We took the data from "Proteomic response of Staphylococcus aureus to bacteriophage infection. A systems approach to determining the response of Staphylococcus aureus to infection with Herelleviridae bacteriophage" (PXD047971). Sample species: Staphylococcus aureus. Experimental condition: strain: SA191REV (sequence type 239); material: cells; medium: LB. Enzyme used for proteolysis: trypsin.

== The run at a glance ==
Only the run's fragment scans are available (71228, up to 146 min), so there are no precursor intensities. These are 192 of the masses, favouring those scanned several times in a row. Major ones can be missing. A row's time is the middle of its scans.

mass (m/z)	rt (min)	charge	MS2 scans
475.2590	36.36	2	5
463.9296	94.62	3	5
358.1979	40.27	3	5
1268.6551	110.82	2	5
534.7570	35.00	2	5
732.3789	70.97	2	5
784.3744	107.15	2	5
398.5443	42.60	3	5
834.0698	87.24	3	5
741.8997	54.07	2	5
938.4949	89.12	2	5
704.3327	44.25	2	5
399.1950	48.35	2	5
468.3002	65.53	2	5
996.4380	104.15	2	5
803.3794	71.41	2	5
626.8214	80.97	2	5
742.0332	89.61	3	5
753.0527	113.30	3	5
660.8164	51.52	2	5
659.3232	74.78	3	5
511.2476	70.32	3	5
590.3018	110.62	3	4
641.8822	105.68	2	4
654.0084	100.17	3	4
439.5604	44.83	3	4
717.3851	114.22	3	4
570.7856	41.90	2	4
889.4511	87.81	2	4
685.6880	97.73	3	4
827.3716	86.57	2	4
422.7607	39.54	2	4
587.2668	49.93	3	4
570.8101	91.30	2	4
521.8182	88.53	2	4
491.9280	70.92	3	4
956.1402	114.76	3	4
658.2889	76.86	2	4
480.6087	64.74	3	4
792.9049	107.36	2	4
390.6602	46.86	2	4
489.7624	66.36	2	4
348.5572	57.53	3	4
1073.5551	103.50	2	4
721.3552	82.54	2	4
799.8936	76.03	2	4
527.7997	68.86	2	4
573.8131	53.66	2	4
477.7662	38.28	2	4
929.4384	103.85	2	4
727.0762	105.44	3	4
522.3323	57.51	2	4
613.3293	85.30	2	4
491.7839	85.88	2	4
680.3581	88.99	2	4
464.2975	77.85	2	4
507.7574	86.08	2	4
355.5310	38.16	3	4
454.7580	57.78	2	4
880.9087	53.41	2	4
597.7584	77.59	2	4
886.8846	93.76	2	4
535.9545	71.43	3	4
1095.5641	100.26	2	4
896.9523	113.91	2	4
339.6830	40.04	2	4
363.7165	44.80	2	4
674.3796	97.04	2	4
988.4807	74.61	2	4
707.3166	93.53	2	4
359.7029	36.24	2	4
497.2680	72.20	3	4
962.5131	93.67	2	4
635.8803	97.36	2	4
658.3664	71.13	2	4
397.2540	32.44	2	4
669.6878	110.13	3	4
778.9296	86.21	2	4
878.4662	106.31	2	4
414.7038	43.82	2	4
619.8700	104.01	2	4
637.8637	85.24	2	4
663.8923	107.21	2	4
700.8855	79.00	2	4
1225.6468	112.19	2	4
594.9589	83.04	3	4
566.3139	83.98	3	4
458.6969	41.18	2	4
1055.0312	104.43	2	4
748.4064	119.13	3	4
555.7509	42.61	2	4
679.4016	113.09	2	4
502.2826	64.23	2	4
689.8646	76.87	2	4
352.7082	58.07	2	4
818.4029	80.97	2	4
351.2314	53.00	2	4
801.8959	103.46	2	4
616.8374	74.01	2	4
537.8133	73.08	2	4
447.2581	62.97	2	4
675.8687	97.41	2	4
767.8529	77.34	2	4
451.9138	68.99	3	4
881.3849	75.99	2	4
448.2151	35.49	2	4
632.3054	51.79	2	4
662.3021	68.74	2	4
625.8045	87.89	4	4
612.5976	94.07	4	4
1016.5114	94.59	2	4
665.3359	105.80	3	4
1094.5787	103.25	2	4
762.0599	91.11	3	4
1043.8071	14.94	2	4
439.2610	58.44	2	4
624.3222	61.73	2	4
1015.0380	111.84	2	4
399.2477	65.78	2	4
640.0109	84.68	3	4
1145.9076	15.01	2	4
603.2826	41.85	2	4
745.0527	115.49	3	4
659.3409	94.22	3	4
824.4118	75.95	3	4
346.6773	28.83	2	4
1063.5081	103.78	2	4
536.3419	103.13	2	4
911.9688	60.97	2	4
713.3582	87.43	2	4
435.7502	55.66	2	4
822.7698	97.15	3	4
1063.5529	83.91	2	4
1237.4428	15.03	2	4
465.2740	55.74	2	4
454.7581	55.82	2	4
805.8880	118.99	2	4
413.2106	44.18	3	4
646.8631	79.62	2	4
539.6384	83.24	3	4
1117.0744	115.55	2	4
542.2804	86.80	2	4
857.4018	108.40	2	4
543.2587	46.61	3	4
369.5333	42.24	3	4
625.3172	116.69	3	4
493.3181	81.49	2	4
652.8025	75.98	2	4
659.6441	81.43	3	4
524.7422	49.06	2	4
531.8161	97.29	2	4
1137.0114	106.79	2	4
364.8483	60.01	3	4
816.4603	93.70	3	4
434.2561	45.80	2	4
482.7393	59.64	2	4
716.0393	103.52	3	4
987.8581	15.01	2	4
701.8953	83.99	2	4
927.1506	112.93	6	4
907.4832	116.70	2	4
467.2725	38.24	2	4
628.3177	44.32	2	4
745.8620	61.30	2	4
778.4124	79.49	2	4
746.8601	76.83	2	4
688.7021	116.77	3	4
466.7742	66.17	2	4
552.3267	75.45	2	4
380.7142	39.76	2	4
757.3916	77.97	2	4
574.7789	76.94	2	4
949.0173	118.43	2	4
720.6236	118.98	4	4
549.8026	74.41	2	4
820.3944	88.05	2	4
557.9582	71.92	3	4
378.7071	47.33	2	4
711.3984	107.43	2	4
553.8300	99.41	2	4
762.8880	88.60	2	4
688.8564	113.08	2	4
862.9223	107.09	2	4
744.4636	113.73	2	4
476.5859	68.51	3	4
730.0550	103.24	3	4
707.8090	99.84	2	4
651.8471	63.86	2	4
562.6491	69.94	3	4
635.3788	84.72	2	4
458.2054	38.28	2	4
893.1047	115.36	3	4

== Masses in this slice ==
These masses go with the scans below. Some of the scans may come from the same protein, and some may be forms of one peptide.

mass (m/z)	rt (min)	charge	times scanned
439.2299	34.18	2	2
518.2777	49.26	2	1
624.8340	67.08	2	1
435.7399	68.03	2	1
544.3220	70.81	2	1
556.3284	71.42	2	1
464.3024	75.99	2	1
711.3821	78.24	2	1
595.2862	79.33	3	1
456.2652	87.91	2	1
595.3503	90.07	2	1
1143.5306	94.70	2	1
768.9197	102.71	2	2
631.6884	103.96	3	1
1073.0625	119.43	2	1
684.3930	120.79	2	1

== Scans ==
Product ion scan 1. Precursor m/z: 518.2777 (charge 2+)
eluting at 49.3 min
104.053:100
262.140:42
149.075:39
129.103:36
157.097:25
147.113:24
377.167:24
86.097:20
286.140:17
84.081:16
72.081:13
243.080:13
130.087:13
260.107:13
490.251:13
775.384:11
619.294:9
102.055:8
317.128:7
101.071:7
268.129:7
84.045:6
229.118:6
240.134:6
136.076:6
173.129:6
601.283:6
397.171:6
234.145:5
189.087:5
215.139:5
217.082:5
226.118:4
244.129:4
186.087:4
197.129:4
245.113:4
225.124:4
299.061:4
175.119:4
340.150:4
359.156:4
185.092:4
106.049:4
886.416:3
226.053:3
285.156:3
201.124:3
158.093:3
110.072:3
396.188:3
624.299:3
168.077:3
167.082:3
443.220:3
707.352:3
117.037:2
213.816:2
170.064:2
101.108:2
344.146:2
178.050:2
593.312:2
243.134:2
Top hit: no reliable match

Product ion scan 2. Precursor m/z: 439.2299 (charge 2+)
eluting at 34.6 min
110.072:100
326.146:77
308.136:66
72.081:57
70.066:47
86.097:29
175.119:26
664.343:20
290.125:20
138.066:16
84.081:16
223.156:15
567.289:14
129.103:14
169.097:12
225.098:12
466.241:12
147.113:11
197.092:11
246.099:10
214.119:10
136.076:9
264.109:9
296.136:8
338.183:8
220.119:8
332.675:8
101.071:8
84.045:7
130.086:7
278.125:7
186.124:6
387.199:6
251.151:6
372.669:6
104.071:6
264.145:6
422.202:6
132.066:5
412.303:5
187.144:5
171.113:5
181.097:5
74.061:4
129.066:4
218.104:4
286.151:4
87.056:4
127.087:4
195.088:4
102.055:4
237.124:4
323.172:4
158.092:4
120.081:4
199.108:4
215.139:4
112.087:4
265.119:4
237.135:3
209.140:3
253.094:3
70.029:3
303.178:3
Top hit: VNPTYQR
Match probability: 98%
From: DNA helicase RecQ (recQ_1, W8U5T5)
Fragment matches:
110.072:100 unknown
326.146:77 unknown
308.136:66 unknown
72.081:57 V immonium
70.066:47 P immonium
86.097:29 unknown
175.119:26 y1+
664.343:20 y5+
290.125:20 unknown
138.066:16 unknown
84.081:16 unknown
223.156:15 unknown
567.289:14 y4+
129.103:14 unknown
169.097:12 unknown
225.098:12 unknown
466.241:12 y3+
147.113:11 unknown
197.092:11 b2-NH3+
246.099:10 unknown
214.119:10 b2+
136.076:9 Y immonium
264.109:9 unknown
296.136:8 unknown
338.183:8 unknown
220.119:8 unknown
332.675:8 y5++
101.071:8 Q immonium
84.045:7 Q-NH3 immonium
130.086:7 unknown
278.125:7 unknown
186.124:6 a2+
387.199:6 unknown
251.151:6 unknown
372.669:6 unknown
104.071:6 unknown
264.145:6 unknown
422.202:6 unknown
132.066:5 unknown
412.303:5 unknown
187.144:5 unknown
171.113:5 unknown
181.097:5 unknown
74.061:4 T immonium
129.066:4 unknown
218.104:4 unknown
286.151:4 y2-NH3+
87.056:4 N immonium
127.087:4 unknown
195.088:4 unknown
102.055:4 unknown
237.124:4 unknown
323.172:4 unknown
158.092:4 y1-NH3+
120.081:4 unknown
199.108:4 unknown
215.139:4 unknown
112.087:4 R-NH3 immonium
265.119:4 unknown
237.135:3 unknown
209.140:3 unknown
253.094:3 unknown
70.029:3 unknown
303.178:3 y2+

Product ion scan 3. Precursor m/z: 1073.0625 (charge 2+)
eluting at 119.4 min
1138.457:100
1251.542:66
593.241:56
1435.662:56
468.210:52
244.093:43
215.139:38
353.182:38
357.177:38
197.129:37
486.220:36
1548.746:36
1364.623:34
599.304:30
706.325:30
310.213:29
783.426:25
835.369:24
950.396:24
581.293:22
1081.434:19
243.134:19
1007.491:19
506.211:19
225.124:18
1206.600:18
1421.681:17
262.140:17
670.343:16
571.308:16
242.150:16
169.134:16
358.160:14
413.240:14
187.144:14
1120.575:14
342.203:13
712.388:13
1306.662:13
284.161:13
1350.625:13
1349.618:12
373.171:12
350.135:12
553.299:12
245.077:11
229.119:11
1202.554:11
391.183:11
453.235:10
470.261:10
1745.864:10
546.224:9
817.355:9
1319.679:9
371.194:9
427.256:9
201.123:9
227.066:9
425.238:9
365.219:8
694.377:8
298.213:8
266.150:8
Top hit: LTIAPVSIFSDYTLEEFAK selected as M+1
Match probability: 65%
From: DNA helicase RecQ (recQ_1, W8U5T5), if the peptide is right
Fragment matches:
1138.457:100 unknown
1251.542:66 unknown
593.241:56 unknown
1435.662:56 unknown
468.210:52 unknown
244.093:43 unknown
215.139:38 b2+
353.182:38 unknown
357.177:38 unknown
197.129:37 b2-H2O+
486.220:36 unknown
1548.746:36 unknown
1364.623:34 unknown
599.304:30 unknown
706.325:30 unknown
310.213:29 b3-H2O+
783.426:25 unknown
835.369:24 unknown
950.396:24 unknown
581.293:22 unknown
1081.434:19 unknown
243.134:19 unknown
1007.491:19 unknown
506.211:19 unknown
225.124:18 unknown
1206.600:18 unknown
1421.681:17 unknown
262.140:17 unknown
670.343:16 unknown
571.308:16 unknown
242.150:16 unknown
169.134:16 unknown
358.160:14 unknown
413.240:14 unknown
187.144:14 a2+
1120.575:14 unknown
342.203:13 unknown
712.388:13 unknown
1306.662:13 unknown
284.161:13 unknown
1350.625:13 y11+ iso1
1349.618:12 y11+
373.171:12 unknown
350.135:12 unknown
553.299:12 unknown
245.077:11 unknown
229.119:11 unknown
1202.554:11 y10+
391.183:11 unknown
453.235:10 unknown
470.261:10 unknown
1745.864:10 y15+
546.224:9 unknown
817.355:9 unknown
1319.679:9 unknown
371.194:9 unknown
427.256:9 unknown
201.123:9 y2-NH3+
227.066:9 unknown
425.238:9 unknown
365.219:8 y3+
694.377:8 unknown
298.213:8 unknown
266.150:8 unknown

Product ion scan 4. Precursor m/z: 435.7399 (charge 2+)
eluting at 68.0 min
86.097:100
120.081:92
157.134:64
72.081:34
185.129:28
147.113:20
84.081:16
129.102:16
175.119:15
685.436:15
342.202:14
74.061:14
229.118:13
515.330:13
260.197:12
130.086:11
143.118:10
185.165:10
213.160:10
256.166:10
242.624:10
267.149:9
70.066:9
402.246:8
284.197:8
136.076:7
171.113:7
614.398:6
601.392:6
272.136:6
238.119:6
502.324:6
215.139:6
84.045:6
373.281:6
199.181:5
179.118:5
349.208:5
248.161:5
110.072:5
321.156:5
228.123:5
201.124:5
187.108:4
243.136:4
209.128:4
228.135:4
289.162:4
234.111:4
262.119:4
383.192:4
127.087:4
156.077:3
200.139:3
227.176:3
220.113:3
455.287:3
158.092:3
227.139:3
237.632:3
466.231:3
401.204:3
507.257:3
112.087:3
Top hit: FFNLTTK
Match probability: 90%
From: PPC domain-containing protein (TMSFP482_06440, A0A5S9EU02)
Fragment matches:
86.097:100 L/I immonium
120.081:92 F immonium
157.134:64 unknown
72.081:34 unknown
185.129:28 unknown
147.113:20 y1+
84.081:16 K-NH3 immonium
129.102:16 y1-H2O+
175.119:15 unknown
685.436:15 unknown
342.202:14 unknown
74.061:14 T immonium
229.118:13 unknown
515.330:13 unknown
260.197:12 unknown
130.086:11 y1-NH3+
143.118:10 unknown
185.165:10 unknown
213.160:10 unknown
256.166:10 unknown
242.624:10 unknown
267.149:9 a2+
70.066:9 unknown
402.246:8 unknown
284.197:8 unknown
136.076:7 unknown
171.113:7 unknown
614.398:6 unknown
601.392:6 unknown
272.136:6 unknown
238.119:6 unknown
502.324:6 unknown
215.139:6 unknown
84.045:6 unknown
373.281:6 unknown
199.181:5 unknown
179.118:5 unknown
349.208:5 y3+
248.161:5 y2+
110.072:5 unknown
321.156:5 unknown
228.123:5 unknown
201.124:5 unknown
187.108:4 unknown
243.136:4 unknown
209.128:4 unknown
228.135:4 unknown
289.162:4 unknown
234.111:4 unknown
262.119:4 unknown
383.192:4 unknown
127.087:4 unknown
156.077:3 unknown
200.139:3 unknown
227.176:3 unknown
220.113:3 unknown
455.287:3 unknown
158.092:3 unknown
227.139:3 unknown
237.632:3 unknown
466.231:3 unknown
401.204:3 unknown
507.257:3 unknown
112.087:3 unknown

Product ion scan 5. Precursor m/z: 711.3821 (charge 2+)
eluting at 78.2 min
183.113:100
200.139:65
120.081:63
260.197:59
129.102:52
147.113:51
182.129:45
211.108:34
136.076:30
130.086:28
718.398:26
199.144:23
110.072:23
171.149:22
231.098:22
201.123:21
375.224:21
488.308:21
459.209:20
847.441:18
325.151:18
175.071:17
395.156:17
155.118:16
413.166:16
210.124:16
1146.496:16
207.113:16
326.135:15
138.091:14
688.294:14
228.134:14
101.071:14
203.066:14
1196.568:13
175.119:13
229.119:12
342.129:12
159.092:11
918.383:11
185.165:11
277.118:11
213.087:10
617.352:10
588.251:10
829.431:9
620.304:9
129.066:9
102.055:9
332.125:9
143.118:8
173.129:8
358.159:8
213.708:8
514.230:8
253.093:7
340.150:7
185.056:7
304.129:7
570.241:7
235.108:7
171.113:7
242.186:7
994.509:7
Top hit: VVVATNAFGMGIDK
Match probability: 20%
Lower-ranked matches: AKLNEDTLNYIK, probability 15%
The fragments do not clearly separate these candidates.
From: DNA helicase RecQ (recQ_1, W8U5T5), if the peptide is right
Fragment matches under the best match:
183.113:100 unknown
200.139:65 unknown
120.081:63 F immonium
260.197:59 unknown
129.102:52 y1-H2O+
147.113:51 y1+
182.129:45 unknown
211.108:34 unknown
136.076:30 unknown
130.086:28 y1-NH3+
718.398:26 unknown
199.144:23 b2+
110.072:23 unknown
171.149:22 a2+
231.098:22 unknown
201.123:21 unknown
375.224:21 y3+
488.308:21 unknown
459.209:20 unknown
847.441:18 unknown
325.151:18 unknown
175.071:17 unknown
395.156:17 unknown
155.118:16 unknown
413.166:16 unknown
210.124:16 unknown
1146.496:16 unknown
207.113:16 unknown
326.135:15 unknown
138.091:14 unknown
688.294:14 unknown
228.134:14 unknown
101.071:14 unknown
203.066:14 unknown
1196.568:13 unknown
175.119:13 unknown
229.119:12 unknown
342.129:12 unknown
159.092:11 unknown
918.383:11 unknown
185.165:11 unknown
277.118:11 unknown
213.087:10 unknown
617.352:10 unknown
588.251:10 unknown
829.431:9 unknown
620.304:9 y6+
129.066:9 unknown
102.055:9 unknown
332.125:9 unknown
143.118:8 unknown
173.129:8 unknown
358.159:8 unknown
213.708:8 unknown
514.230:8 unknown
253.093:7 unknown
340.150:7 unknown
185.056:7 unknown
304.129:7 unknown
570.241:7 unknown
235.108:7 unknown
171.113:7 unknown
242.186:7 unknown
994.509:7 unknown

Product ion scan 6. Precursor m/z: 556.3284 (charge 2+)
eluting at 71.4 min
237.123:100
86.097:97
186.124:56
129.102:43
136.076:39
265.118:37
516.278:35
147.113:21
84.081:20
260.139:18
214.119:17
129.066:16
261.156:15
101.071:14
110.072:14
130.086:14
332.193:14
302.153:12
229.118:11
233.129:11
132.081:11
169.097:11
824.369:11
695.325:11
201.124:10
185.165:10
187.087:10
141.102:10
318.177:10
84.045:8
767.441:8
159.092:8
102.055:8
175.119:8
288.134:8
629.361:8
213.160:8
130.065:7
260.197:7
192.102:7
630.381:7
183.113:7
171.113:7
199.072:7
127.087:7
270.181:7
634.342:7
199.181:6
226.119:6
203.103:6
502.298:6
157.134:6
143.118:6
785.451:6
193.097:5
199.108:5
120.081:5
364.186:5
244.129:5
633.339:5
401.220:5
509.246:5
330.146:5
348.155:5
Top hit: NVLGVLPTGGGK
Match probability: 99%
From: DNA helicase RecQ (recQ_1, W8U5T5)
Fragment matches:
237.123:100 unknown
86.097:97 L/I immonium
186.124:56 a2+
129.102:43 y1-H2O+
136.076:39 unknown
265.118:37 unknown
516.278:35 y6+
147.113:21 y1+
84.081:20 K-NH3 immonium
260.139:18 unknown
214.119:17 b2+
129.066:16 unknown
261.156:15 y3+
101.071:14 unknown
110.072:14 unknown
130.086:14 y1-NH3+
332.193:14 unknown
302.153:12 unknown
229.118:11 unknown
233.129:11 unknown
132.081:11 unknown
169.097:11 unknown
824.369:11 unknown
695.325:11 unknown
201.124:10 unknown
185.165:10 unknown
187.087:10 unknown
141.102:10 unknown
318.177:10 y4+
84.045:8 unknown
767.441:8 y9-H2O+
159.092:8 unknown
102.055:8 unknown
175.119:8 unknown
288.134:8 unknown
629.361:8 y7+
213.160:8 unknown
130.065:7 unknown
260.197:7 unknown
192.102:7 unknown
630.381:7 unknown
183.113:7 unknown
171.113:7 unknown
199.072:7 unknown
127.087:7 unknown
270.181:7 int VLG
634.342:7 unknown
199.181:6 unknown
226.119:6 unknown
203.103:6 unknown
502.298:6 unknown
157.134:6 unknown
143.118:6 unknown
785.451:6 y9+
193.097:5 unknown
199.108:5 unknown
120.081:5 unknown
364.186:5 unknown
244.129:5 y3-NH3+
633.339:5 unknown
401.220:5 unknown
509.246:5 unknown
330.146:5 unknown
348.155:5 unknown
Probable second peptide in the scan: TYVIMGIANK (2+), giving b2+ 265.12, y3+ 332.19, b3+ 364.19, y5+ 502.30, y6+ 633.34

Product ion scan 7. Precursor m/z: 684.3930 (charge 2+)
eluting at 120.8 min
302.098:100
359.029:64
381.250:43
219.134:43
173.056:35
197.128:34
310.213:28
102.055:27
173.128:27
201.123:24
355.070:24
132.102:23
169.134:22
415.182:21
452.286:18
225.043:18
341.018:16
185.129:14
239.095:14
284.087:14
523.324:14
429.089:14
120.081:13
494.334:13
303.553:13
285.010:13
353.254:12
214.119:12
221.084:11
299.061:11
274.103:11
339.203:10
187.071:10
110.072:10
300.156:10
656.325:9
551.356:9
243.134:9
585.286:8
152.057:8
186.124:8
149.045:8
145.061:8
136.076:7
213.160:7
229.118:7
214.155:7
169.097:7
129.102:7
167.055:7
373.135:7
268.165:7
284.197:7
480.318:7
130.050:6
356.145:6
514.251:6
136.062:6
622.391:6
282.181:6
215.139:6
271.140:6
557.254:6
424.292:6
Top hit: not identified

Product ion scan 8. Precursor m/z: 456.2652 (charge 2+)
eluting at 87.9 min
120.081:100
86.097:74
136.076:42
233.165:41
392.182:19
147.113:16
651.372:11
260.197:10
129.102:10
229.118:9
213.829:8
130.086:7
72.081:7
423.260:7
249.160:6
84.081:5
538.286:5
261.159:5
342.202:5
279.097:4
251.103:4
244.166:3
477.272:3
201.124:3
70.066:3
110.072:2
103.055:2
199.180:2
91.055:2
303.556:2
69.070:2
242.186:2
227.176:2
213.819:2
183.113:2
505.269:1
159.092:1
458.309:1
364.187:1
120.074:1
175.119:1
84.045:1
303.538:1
Top hit: FILDYIK
Match probability: 85%
From: DNA helicase RecQ (recQ_1, W8U5T5)
Fragment matches:
120.081:100 F immonium
86.097:74 L/I immonium
136.076:42 Y immonium
233.165:41 a2+
392.182:19 int LDY
147.113:16 y1+
651.372:11 y5+
260.197:10 y2+
129.102:10 y1-H2O+
229.118:9 int LD
213.829:8 unknown
130.086:7 y1-NH3+
72.081:7 unknown
423.260:7 y3+
249.160:6 unknown
84.081:5 K-NH3 immonium
538.286:5 y4+
261.159:5 b2+
342.202:5 int ILD
279.097:4 int DY
251.103:4 int DY-CO
244.166:3 unknown
477.272:3 unknown
201.124:3 int LD-CO
70.066:3 unknown
110.072:2 unknown
103.055:2 unknown
199.180:2 int IL-CO
91.055:2 unknown
303.556:2 unknown
69.070:2 unknown
242.186:2 y2-H2O+
227.176:2 int IL
213.819:2 unknown
183.113:2 unknown
505.269:1 int ILDY
159.092:1 unknown
458.309:1 unknown
364.187:1 unknown
120.074:1 unknown
175.119:1 unknown
84.045:1 unknown
303.538:1 unknown

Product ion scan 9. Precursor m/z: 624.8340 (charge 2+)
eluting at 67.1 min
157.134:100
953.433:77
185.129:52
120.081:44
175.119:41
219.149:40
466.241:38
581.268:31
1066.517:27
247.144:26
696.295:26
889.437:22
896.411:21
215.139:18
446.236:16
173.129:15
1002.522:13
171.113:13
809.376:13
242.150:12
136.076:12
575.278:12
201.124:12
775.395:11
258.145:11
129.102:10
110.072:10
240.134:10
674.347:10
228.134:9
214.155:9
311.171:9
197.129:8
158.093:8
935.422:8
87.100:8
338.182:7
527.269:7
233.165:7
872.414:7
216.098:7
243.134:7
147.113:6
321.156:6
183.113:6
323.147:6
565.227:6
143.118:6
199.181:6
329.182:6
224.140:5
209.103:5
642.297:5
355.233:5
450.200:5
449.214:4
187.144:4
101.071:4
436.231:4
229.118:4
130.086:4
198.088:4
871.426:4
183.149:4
Top hit: VFINTVEGVDR
Match probability: 99%
From: DNA helicase RecQ (recQ_1, W8U5T5)
Fragment matches:
157.134:100 unknown
953.433:77 unknown
185.129:52 unknown
120.081:44 F immonium
175.119:41 y1+
219.149:40 a2+
466.241:38 unknown
581.268:31 unknown
1066.517:27 unknown
247.144:26 b2+
696.295:26 unknown
889.437:22 y8+
896.411:21 unknown
215.139:18 unknown
446.236:16 y4+
173.129:15 unknown
1002.522:13 y9+
171.113:13 unknown
809.376:13 unknown
242.150:12 unknown
136.076:12 unknown
575.278:12 y5+
201.124:12 unknown
775.395:11 y7+
258.145:11 unknown
129.102:10 unknown
110.072:10 unknown
240.134:10 unknown
674.347:10 y6+
228.134:9 unknown
214.155:9 unknown
311.171:9 int INT-H2O
197.129:8 unknown
158.093:8 y1-NH3+
935.422:8 unknown
87.100:8 unknown
338.182:7 unknown
527.269:7 unknown
233.165:7 unknown
872.414:7 y8-NH3+
216.098:7 unknown
243.134:7 unknown
147.113:6 unknown
321.156:6 unknown
183.113:6 unknown
323.147:6 unknown
565.227:6 unknown
143.118:6 unknown
199.181:6 unknown
329.182:6 int INT
224.140:5 unknown
209.103:5 unknown
642.297:5 unknown
355.233:5 unknown
450.200:5 unknown
449.214:4 unknown
187.144:4 unknown
101.071:4 unknown
436.231:4 unknown
229.118:4 unknown
130.086:4 unknown
198.088:4 unknown
871.426:4 y8-H2O+
183.149:4 unknown

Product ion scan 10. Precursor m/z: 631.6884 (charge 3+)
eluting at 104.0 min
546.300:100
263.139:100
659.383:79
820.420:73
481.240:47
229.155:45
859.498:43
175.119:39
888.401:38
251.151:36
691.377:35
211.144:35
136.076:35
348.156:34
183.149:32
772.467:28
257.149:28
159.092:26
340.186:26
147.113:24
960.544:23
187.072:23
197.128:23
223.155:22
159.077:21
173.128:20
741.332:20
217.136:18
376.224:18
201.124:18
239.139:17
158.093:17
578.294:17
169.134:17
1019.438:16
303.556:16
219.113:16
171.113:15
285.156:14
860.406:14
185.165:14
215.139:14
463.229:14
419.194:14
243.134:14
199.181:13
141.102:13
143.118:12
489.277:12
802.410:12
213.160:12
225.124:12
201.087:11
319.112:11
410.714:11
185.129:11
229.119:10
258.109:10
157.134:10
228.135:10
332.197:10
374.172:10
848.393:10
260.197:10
Top hit: HITEPLELTSLLGNISR
Match probability: 99%
From: PPC domain-containing protein (TMSFP482_06440, A0A5S9EU02)
Fragment matches:
546.300:100 y5+
263.139:100 unknown
659.383:79 y6+
820.420:73 b7+
481.240:47 b4+
229.155:45 unknown
859.498:43 y8+
175.119:39 y1+
888.401:38 unknown
251.151:36 b2+
691.377:35 b6+
211.144:35 unknown
136.076:35 unknown
348.156:34 unknown
183.149:32 unknown
772.467:28 y7+
257.149:28 unknown
159.092:26 unknown
340.186:26 int EPL
147.113:24 unknown
960.544:23 y9+
187.072:23 unknown
197.128:23 unknown
223.155:22 a2+
159.077:21 unknown
173.128:20 unknown
741.332:20 unknown
217.136:18 unknown
376.224:18 unknown
201.124:18 unknown
239.139:17 unknown
158.093:17 y1-NH3+
578.294:17 b5+
169.134:17 unknown
1019.438:16 unknown
303.556:16 unknown
219.113:16 unknown
171.113:15 unknown
285.156:14 int LGN
860.406:14 unknown
185.165:14 unknown
215.139:14 unknown
463.229:14 b4-H2O+
419.194:14 unknown
243.134:14 unknown
199.181:13 unknown
141.102:13 unknown
143.118:12 unknown
489.277:12 y4+
802.410:12 b7-H2O+
213.160:12 unknown
225.124:12 unknown
201.087:11 unknown
319.112:11 unknown
410.714:11 b7++
185.129:11 unknown
229.119:10 unknown
258.109:10 unknown
157.134:10 unknown
228.135:10 unknown
332.197:10 unknown
374.172:10 unknown
848.393:10 unknown
260.197:10 unknown

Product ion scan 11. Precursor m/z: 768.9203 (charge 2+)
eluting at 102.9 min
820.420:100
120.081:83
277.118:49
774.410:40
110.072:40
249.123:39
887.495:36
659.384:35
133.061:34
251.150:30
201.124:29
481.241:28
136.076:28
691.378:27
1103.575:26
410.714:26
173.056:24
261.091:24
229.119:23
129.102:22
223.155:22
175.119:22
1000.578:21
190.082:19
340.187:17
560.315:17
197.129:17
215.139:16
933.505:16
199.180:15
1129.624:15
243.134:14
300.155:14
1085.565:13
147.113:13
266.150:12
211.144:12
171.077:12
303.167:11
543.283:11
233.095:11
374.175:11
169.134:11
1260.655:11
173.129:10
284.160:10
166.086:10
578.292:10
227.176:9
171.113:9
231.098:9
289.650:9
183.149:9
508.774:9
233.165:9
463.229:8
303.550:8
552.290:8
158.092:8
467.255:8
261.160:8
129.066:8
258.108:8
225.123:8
Against scan 10, this peptide measures about 356.22 Da lighter. Shared peaks include that scan's b2+, b4+, b5+, b6+, b7+ and b7++. Moved by the same mass: that scan's y4+ to 133.06 (y1+ here), y5+ to 190.08 (y2+ here), y6+ to 303.17 (y3+ here).
Top hit: HITEPLELTSLLGN
Match probability: 99%
From: PPC domain-containing protein (TMSFP482_06440, A0A5S9EU02)
Fragment matches:
820.420:100 b7+
120.081:83 unknown
277.118:49 unknown
774.410:40 unknown
110.072:40 H immonium
249.123:39 unknown
887.495:36 unknown
659.384:35 unknown
133.061:34 y1+
251.150:30 b2+
201.124:29 unknown
481.241:28 b4+
136.076:28 unknown
691.378:27 b6+
1103.575:26 b10-H2O+
410.714:26 b7++
173.056:24 y2-NH3+
261.091:24 unknown
229.119:23 unknown
129.102:22 unknown
223.155:22 a2+
175.119:22 unknown
1000.578:21 unknown
190.082:19 y2+
340.187:17 int EPL
560.315:17 unknown
197.129:17 unknown
215.139:16 unknown
933.505:16 b8+
199.180:15 unknown
1129.624:15 unknown
243.134:14 unknown
300.155:14 unknown
1085.565:13 unknown
147.113:13 unknown
266.150:12 unknown
211.144:12 unknown
171.077:12 unknown
303.167:11 y3+
543.283:11 unknown
233.095:11 unknown
374.175:11 unknown
169.134:11 unknown
1260.655:11 unknown
173.129:10 unknown
284.160:10 unknown
166.086:10 unknown
578.292:10 b5+
227.176:9 unknown
171.113:9 unknown
231.098:9 unknown
289.650:9 unknown
183.149:9 unknown
508.774:9 b9-H2O++
233.165:9 unknown
463.229:8 b4-H2O+
303.550:8 unknown
552.290:8 b10-H2O++
158.092:8 unknown
467.255:8 b8++
261.160:8 unknown
129.066:8 unknown
258.108:8 unknown
225.123:8 unknown

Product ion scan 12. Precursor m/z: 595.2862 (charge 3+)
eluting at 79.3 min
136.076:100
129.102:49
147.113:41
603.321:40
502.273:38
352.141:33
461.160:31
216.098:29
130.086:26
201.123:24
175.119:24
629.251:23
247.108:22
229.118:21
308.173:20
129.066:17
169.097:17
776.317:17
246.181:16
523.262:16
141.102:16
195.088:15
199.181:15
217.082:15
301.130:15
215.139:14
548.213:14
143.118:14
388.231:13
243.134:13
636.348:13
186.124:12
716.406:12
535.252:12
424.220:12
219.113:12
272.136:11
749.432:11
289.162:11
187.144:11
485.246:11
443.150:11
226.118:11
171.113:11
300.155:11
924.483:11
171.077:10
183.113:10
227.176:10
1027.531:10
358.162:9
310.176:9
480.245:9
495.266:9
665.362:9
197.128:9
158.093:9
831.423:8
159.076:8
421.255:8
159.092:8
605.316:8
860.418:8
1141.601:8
Top hit: HYC[Carbamidomethyl]PAFLETIQNYK
Match probability: 99%
From: DNA helicase RecQ (recQ_1, W8U5T5)
Fragment matches:
136.076:100 Y immonium
129.102:49 y1-H2O+
147.113:41 y1+
603.321:40 unknown
502.273:38 unknown
352.141:33 unknown
461.160:31 b3+
216.098:29 unknown
130.086:26 y1-NH3+
201.123:24 unknown
175.119:24 unknown
629.251:23 b5+
247.108:22 unknown
229.118:21 unknown
308.173:20 unknown
129.066:17 unknown
169.097:17 unknown
776.317:17 b6+
246.181:16 unknown
523.262:16 unknown
141.102:16 unknown
195.088:15 unknown
199.181:15 unknown
217.082:15 unknown
301.130:15 b2+
215.139:14 unknown
548.213:14 unknown
143.118:14 unknown
388.231:13 unknown
243.134:13 unknown
636.348:13 unknown
186.124:12 unknown
716.406:12 unknown
535.252:12 y4-NH3+
424.220:12 y3+
219.113:12 unknown
272.136:11 unknown
749.432:11 unknown
289.162:11 unknown
187.144:11 unknown
485.246:11 unknown
443.150:11 b3-H2O+
226.118:11 unknown
171.113:11 unknown
300.155:11 unknown
924.483:11 unknown
171.077:10 unknown
183.113:10 unknown
227.176:10 unknown
1027.531:10 unknown
358.162:9 unknown
310.176:9 y2+
480.245:9 unknown
495.266:9 unknown
665.362:9 y5+
197.128:9 unknown
158.093:9 unknown
831.423:8 unknown
159.076:8 unknown
421.255:8 unknown
159.092:8 unknown
605.316:8 y10-NH3++
860.418:8 unknown
1141.601:8 unknown

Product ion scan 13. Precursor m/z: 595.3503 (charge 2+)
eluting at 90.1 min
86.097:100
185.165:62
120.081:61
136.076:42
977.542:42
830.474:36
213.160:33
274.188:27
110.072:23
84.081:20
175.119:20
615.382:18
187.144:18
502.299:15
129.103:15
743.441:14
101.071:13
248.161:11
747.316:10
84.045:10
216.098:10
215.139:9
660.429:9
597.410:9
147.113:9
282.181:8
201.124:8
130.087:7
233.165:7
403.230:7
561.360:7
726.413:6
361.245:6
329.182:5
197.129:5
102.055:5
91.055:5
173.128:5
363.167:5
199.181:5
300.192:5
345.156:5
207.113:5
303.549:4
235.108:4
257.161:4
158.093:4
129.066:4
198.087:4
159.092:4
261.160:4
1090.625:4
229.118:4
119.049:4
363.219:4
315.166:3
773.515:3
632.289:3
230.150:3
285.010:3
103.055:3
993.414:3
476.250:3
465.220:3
Top hit: VLFSQLVEVR
Match probability: 99%
From: DNA helicase RecQ (recQ_1, W8U5T5)
Fragment matches:
86.097:100 L/I immonium
185.165:62 a2+
120.081:61 F immonium
136.076:42 unknown
977.542:42 y8+
830.474:36 y7+
213.160:33 b2+
274.188:27 y2+
110.072:23 unknown
84.081:20 unknown
175.119:20 y1+
615.382:18 y5+
187.144:18 unknown
502.299:15 y4+
129.103:15 unknown
743.441:14 y6+
101.071:13 Q immonium
248.161:11 unknown
747.316:10 unknown
84.045:10 E-H2O immonium
216.098:10 int SQ
215.139:9 unknown
660.429:9 unknown
597.410:9 unknown
147.113:9 unknown
282.181:8 unknown
201.124:8 int VE-CO
130.087:7 unknown
233.165:7 int LF-CO
403.230:7 y3+
561.360:7 unknown
726.413:6 y6-NH3+
361.245:6 unknown
329.182:5 int SQL
197.129:5 unknown
102.055:5 E immonium
91.055:5 unknown
173.128:5 unknown
363.167:5 int FSQ
199.181:5 unknown
300.192:5 unknown
345.156:5 int FSQ-H2O
207.113:5 int FS-CO
303.549:4 unknown
235.108:4 int FS
257.161:4 y2-NH3+
158.093:4 y1-NH3+
129.066:4 unknown
198.087:4 int SQ-H2O
159.092:4 unknown
261.160:4 int LF
1090.625:4 y9+
229.118:4 int VE
119.049:4 unknown
363.219:4 y6-H2O++
315.166:3 unknown
773.515:3 unknown
632.289:3 unknown
230.150:3 unknown
285.010:3 unknown
103.055:3 unknown
993.414:3 unknown
476.250:3 int LFSQ
465.220:3 unknown
Probable second peptide in the scan: KGESTEDYTLVSLLTK (3+), giving y1+ 147.11, y2+ 248.16, b3+ 315.17, y3+ 361.25, y5+ 561.36, b6+ 632.29, y6+ 660.43, b7+ 747.32, y7+ 773.52

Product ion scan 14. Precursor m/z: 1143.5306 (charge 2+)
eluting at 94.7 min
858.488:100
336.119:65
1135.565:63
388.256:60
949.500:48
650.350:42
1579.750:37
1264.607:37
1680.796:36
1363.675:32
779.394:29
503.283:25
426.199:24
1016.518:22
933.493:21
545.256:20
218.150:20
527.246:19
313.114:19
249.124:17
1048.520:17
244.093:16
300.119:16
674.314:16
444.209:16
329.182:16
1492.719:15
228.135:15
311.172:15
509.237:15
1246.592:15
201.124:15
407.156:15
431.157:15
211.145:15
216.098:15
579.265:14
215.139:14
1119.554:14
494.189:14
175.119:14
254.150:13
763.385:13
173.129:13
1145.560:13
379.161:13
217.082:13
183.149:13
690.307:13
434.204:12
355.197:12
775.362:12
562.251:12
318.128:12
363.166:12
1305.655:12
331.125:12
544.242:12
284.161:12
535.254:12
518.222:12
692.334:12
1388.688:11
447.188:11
Top hit: unidentified

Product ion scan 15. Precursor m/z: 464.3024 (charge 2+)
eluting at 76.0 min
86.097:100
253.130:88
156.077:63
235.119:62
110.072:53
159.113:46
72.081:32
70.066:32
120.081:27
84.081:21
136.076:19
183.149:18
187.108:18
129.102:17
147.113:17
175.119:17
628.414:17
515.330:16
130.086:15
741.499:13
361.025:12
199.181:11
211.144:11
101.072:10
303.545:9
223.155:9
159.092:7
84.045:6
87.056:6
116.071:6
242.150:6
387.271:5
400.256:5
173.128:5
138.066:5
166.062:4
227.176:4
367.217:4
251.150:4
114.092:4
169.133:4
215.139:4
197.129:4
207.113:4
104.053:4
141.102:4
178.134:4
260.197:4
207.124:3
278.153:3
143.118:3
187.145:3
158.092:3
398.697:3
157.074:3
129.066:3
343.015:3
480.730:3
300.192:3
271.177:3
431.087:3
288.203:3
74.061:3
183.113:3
Top hit: SVIIQVLR
Match probability: 90%
From: DNA helicase RecQ (recQ_1, W8U5T5)
Fragment matches:
86.097:100 L/I immonium
253.130:88 unknown
156.077:63 unknown
235.119:62 unknown
110.072:53 unknown
159.113:46 a2+
72.081:32 V immonium
70.066:32 unknown
120.081:27 unknown
84.081:21 unknown
136.076:19 unknown
183.149:18 unknown
187.108:18 b2+
129.102:17 unknown
147.113:17 unknown
175.119:17 y1+
628.414:17 y5+
515.330:16 y4+
130.086:15 unknown
741.499:13 y6+
361.025:12 unknown
199.181:11 unknown
211.144:11 unknown
101.072:10 Q immonium
303.545:9 unknown
223.155:9 unknown
159.092:7 unknown
84.045:6 Q-NH3 immonium
87.056:6 unknown
116.071:6 unknown
242.150:6 unknown
387.271:5 y3+
400.256:5 unknown
173.128:5 unknown
138.066:5 unknown
166.062:4 unknown
227.176:4 unknown
367.217:4 unknown
251.150:4 unknown
114.092:4 unknown
169.133:4 unknown
215.139:4 unknown
197.129:4 unknown
207.113:4 unknown
104.053:4 unknown
141.102:4 unknown
178.134:4 unknown
260.197:4 unknown
207.124:3 unknown
278.153:3 unknown
143.118:3 unknown
187.145:3 unknown
158.092:3 y1-NH3+
398.697:3 unknown
157.074:3 unknown
129.066:3 unknown
343.015:3 unknown
480.730:3 unknown
300.192:3 b3+
271.177:3 y2-NH3+
431.087:3 unknown
288.203:3 y2+
74.061:3 unknown
183.113:3 unknown

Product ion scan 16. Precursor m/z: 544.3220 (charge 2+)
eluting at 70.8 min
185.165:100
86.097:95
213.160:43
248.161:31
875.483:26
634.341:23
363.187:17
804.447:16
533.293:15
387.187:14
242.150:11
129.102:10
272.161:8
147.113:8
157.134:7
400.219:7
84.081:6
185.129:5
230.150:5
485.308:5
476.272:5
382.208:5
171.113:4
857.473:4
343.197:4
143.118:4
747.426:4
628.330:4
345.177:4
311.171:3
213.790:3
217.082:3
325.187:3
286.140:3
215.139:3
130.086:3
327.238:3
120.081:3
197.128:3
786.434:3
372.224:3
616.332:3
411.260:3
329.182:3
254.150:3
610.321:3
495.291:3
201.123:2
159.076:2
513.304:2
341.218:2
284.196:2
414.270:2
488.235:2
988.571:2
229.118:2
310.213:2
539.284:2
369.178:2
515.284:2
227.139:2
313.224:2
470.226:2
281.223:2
Top hit: IAKEADLVTK
Match probability: 75%
From: Uncharacterized protein (TMSFP482_14010, A0A5S9I4P6), if the peptide is right
Fragment matches:
185.165:100 unknown
86.097:95 L/I immonium
213.160:43 unknown
248.161:31 y2+
875.483:26 unknown
634.341:23 unknown
363.187:17 unknown
804.447:16 unknown
533.293:15 unknown
387.187:14 unknown
242.150:11 unknown
129.102:10 y1-H2O+
272.161:8 unknown
147.113:8 y1+
157.134:7 a2+
400.219:7 int AKEA
84.081:6 K-NH3 immonium
185.129:5 b2+
230.150:5 y2-H2O+
485.308:5 a5+
476.272:5 unknown
382.208:5 unknown
171.113:4 unknown
857.473:4 unknown
343.197:4 unknown
143.118:4 unknown
747.426:4 unknown
628.330:4 b6+
345.177:4 unknown
311.171:3 int AKE-H2O
213.790:3 unknown
217.082:3 unknown
325.187:3 unknown
286.140:3 unknown
215.139:3 unknown
130.086:3 y1-NH3+
327.238:3 unknown
120.081:3 unknown
197.128:3 unknown
786.434:3 unknown
372.224:3 unknown
616.332:3 unknown
411.260:3 unknown
329.182:3 int AKE
254.150:3 unknown
610.321:3 b6-H2O+
495.291:3 b5-H2O+
201.123:2 unknown
159.076:2 unknown
513.304:2 b5+
341.218:2 unknown
284.196:2 unknown
414.270:2 unknown
488.235:2 unknown
988.571:2 unknown
229.118:2 unknown
310.213:2 unknown
539.284:2 unknown
369.178:2 unknown
515.284:2 unknown
227.139:2 unknown
313.224:2 b3+
470.226:2 unknown
281.223:2 unknown

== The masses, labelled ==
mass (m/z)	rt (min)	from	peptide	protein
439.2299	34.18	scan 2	VNPTYQR	DNA helicase RecQ (W8U5T5)
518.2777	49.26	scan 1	unassigned	-
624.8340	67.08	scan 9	VFINTVEGVDR	DNA helicase RecQ (W8U5T5)
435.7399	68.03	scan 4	FFNLTTK	PPC domain-containing protein (A0A5S9EU02)
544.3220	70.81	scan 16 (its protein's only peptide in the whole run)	IAKEADLVTK (uncertain)	Uncharacterized protein (A0A5S9I4P6), if the peptide is right (rests on one peptide)
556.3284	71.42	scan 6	NVLGVLPTGGGK	DNA helicase RecQ (W8U5T5)
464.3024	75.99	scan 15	SVIIQVLR	DNA helicase RecQ (W8U5T5)
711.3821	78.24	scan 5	VVVATNAFGMGIDK (only a guess)	DNA helicase RecQ (W8U5T5), if the peptide is right
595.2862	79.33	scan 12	HYC[Carbamidomethyl]PAFLETIQNYK	DNA helicase RecQ (W8U5T5)
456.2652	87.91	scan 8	FILDYIK	DNA helicase RecQ (W8U5T5)
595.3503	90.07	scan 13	VLFSQLVEVR	DNA helicase RecQ (W8U5T5)
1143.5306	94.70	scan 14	unassigned	-
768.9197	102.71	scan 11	HITEPLELTSLLGN	PPC domain-containing protein (A0A5S9EU02)
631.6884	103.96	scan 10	HITEPLELTSLLGNISR	PPC domain-containing protein (A0A5S9EU02)
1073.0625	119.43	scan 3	LTIAPVSIFSDYTLEEFAK selected as M+1 (uncertain)	DNA helicase RecQ (W8U5T5), if the peptide is right
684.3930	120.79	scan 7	unassigned	-

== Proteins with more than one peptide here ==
- Scans 2, 6, 8, 9, 12, 13 and 15: 7 peptides of DNA helicase RecQ (recQ_1, W8U5T5). These scans cover residues 31-42, 207-213, 216-222, 425-432, 510-530 and 577-590 of its 593 residues. Scans 3 and 5 may belong here too.
- Scans 4, 10 and 11: 3 peptides of PPC domain-containing protein (TMSFP482_06440, A0A5S9EU02). These scans cover residues 51-57 and 63-79 of its 140 residues.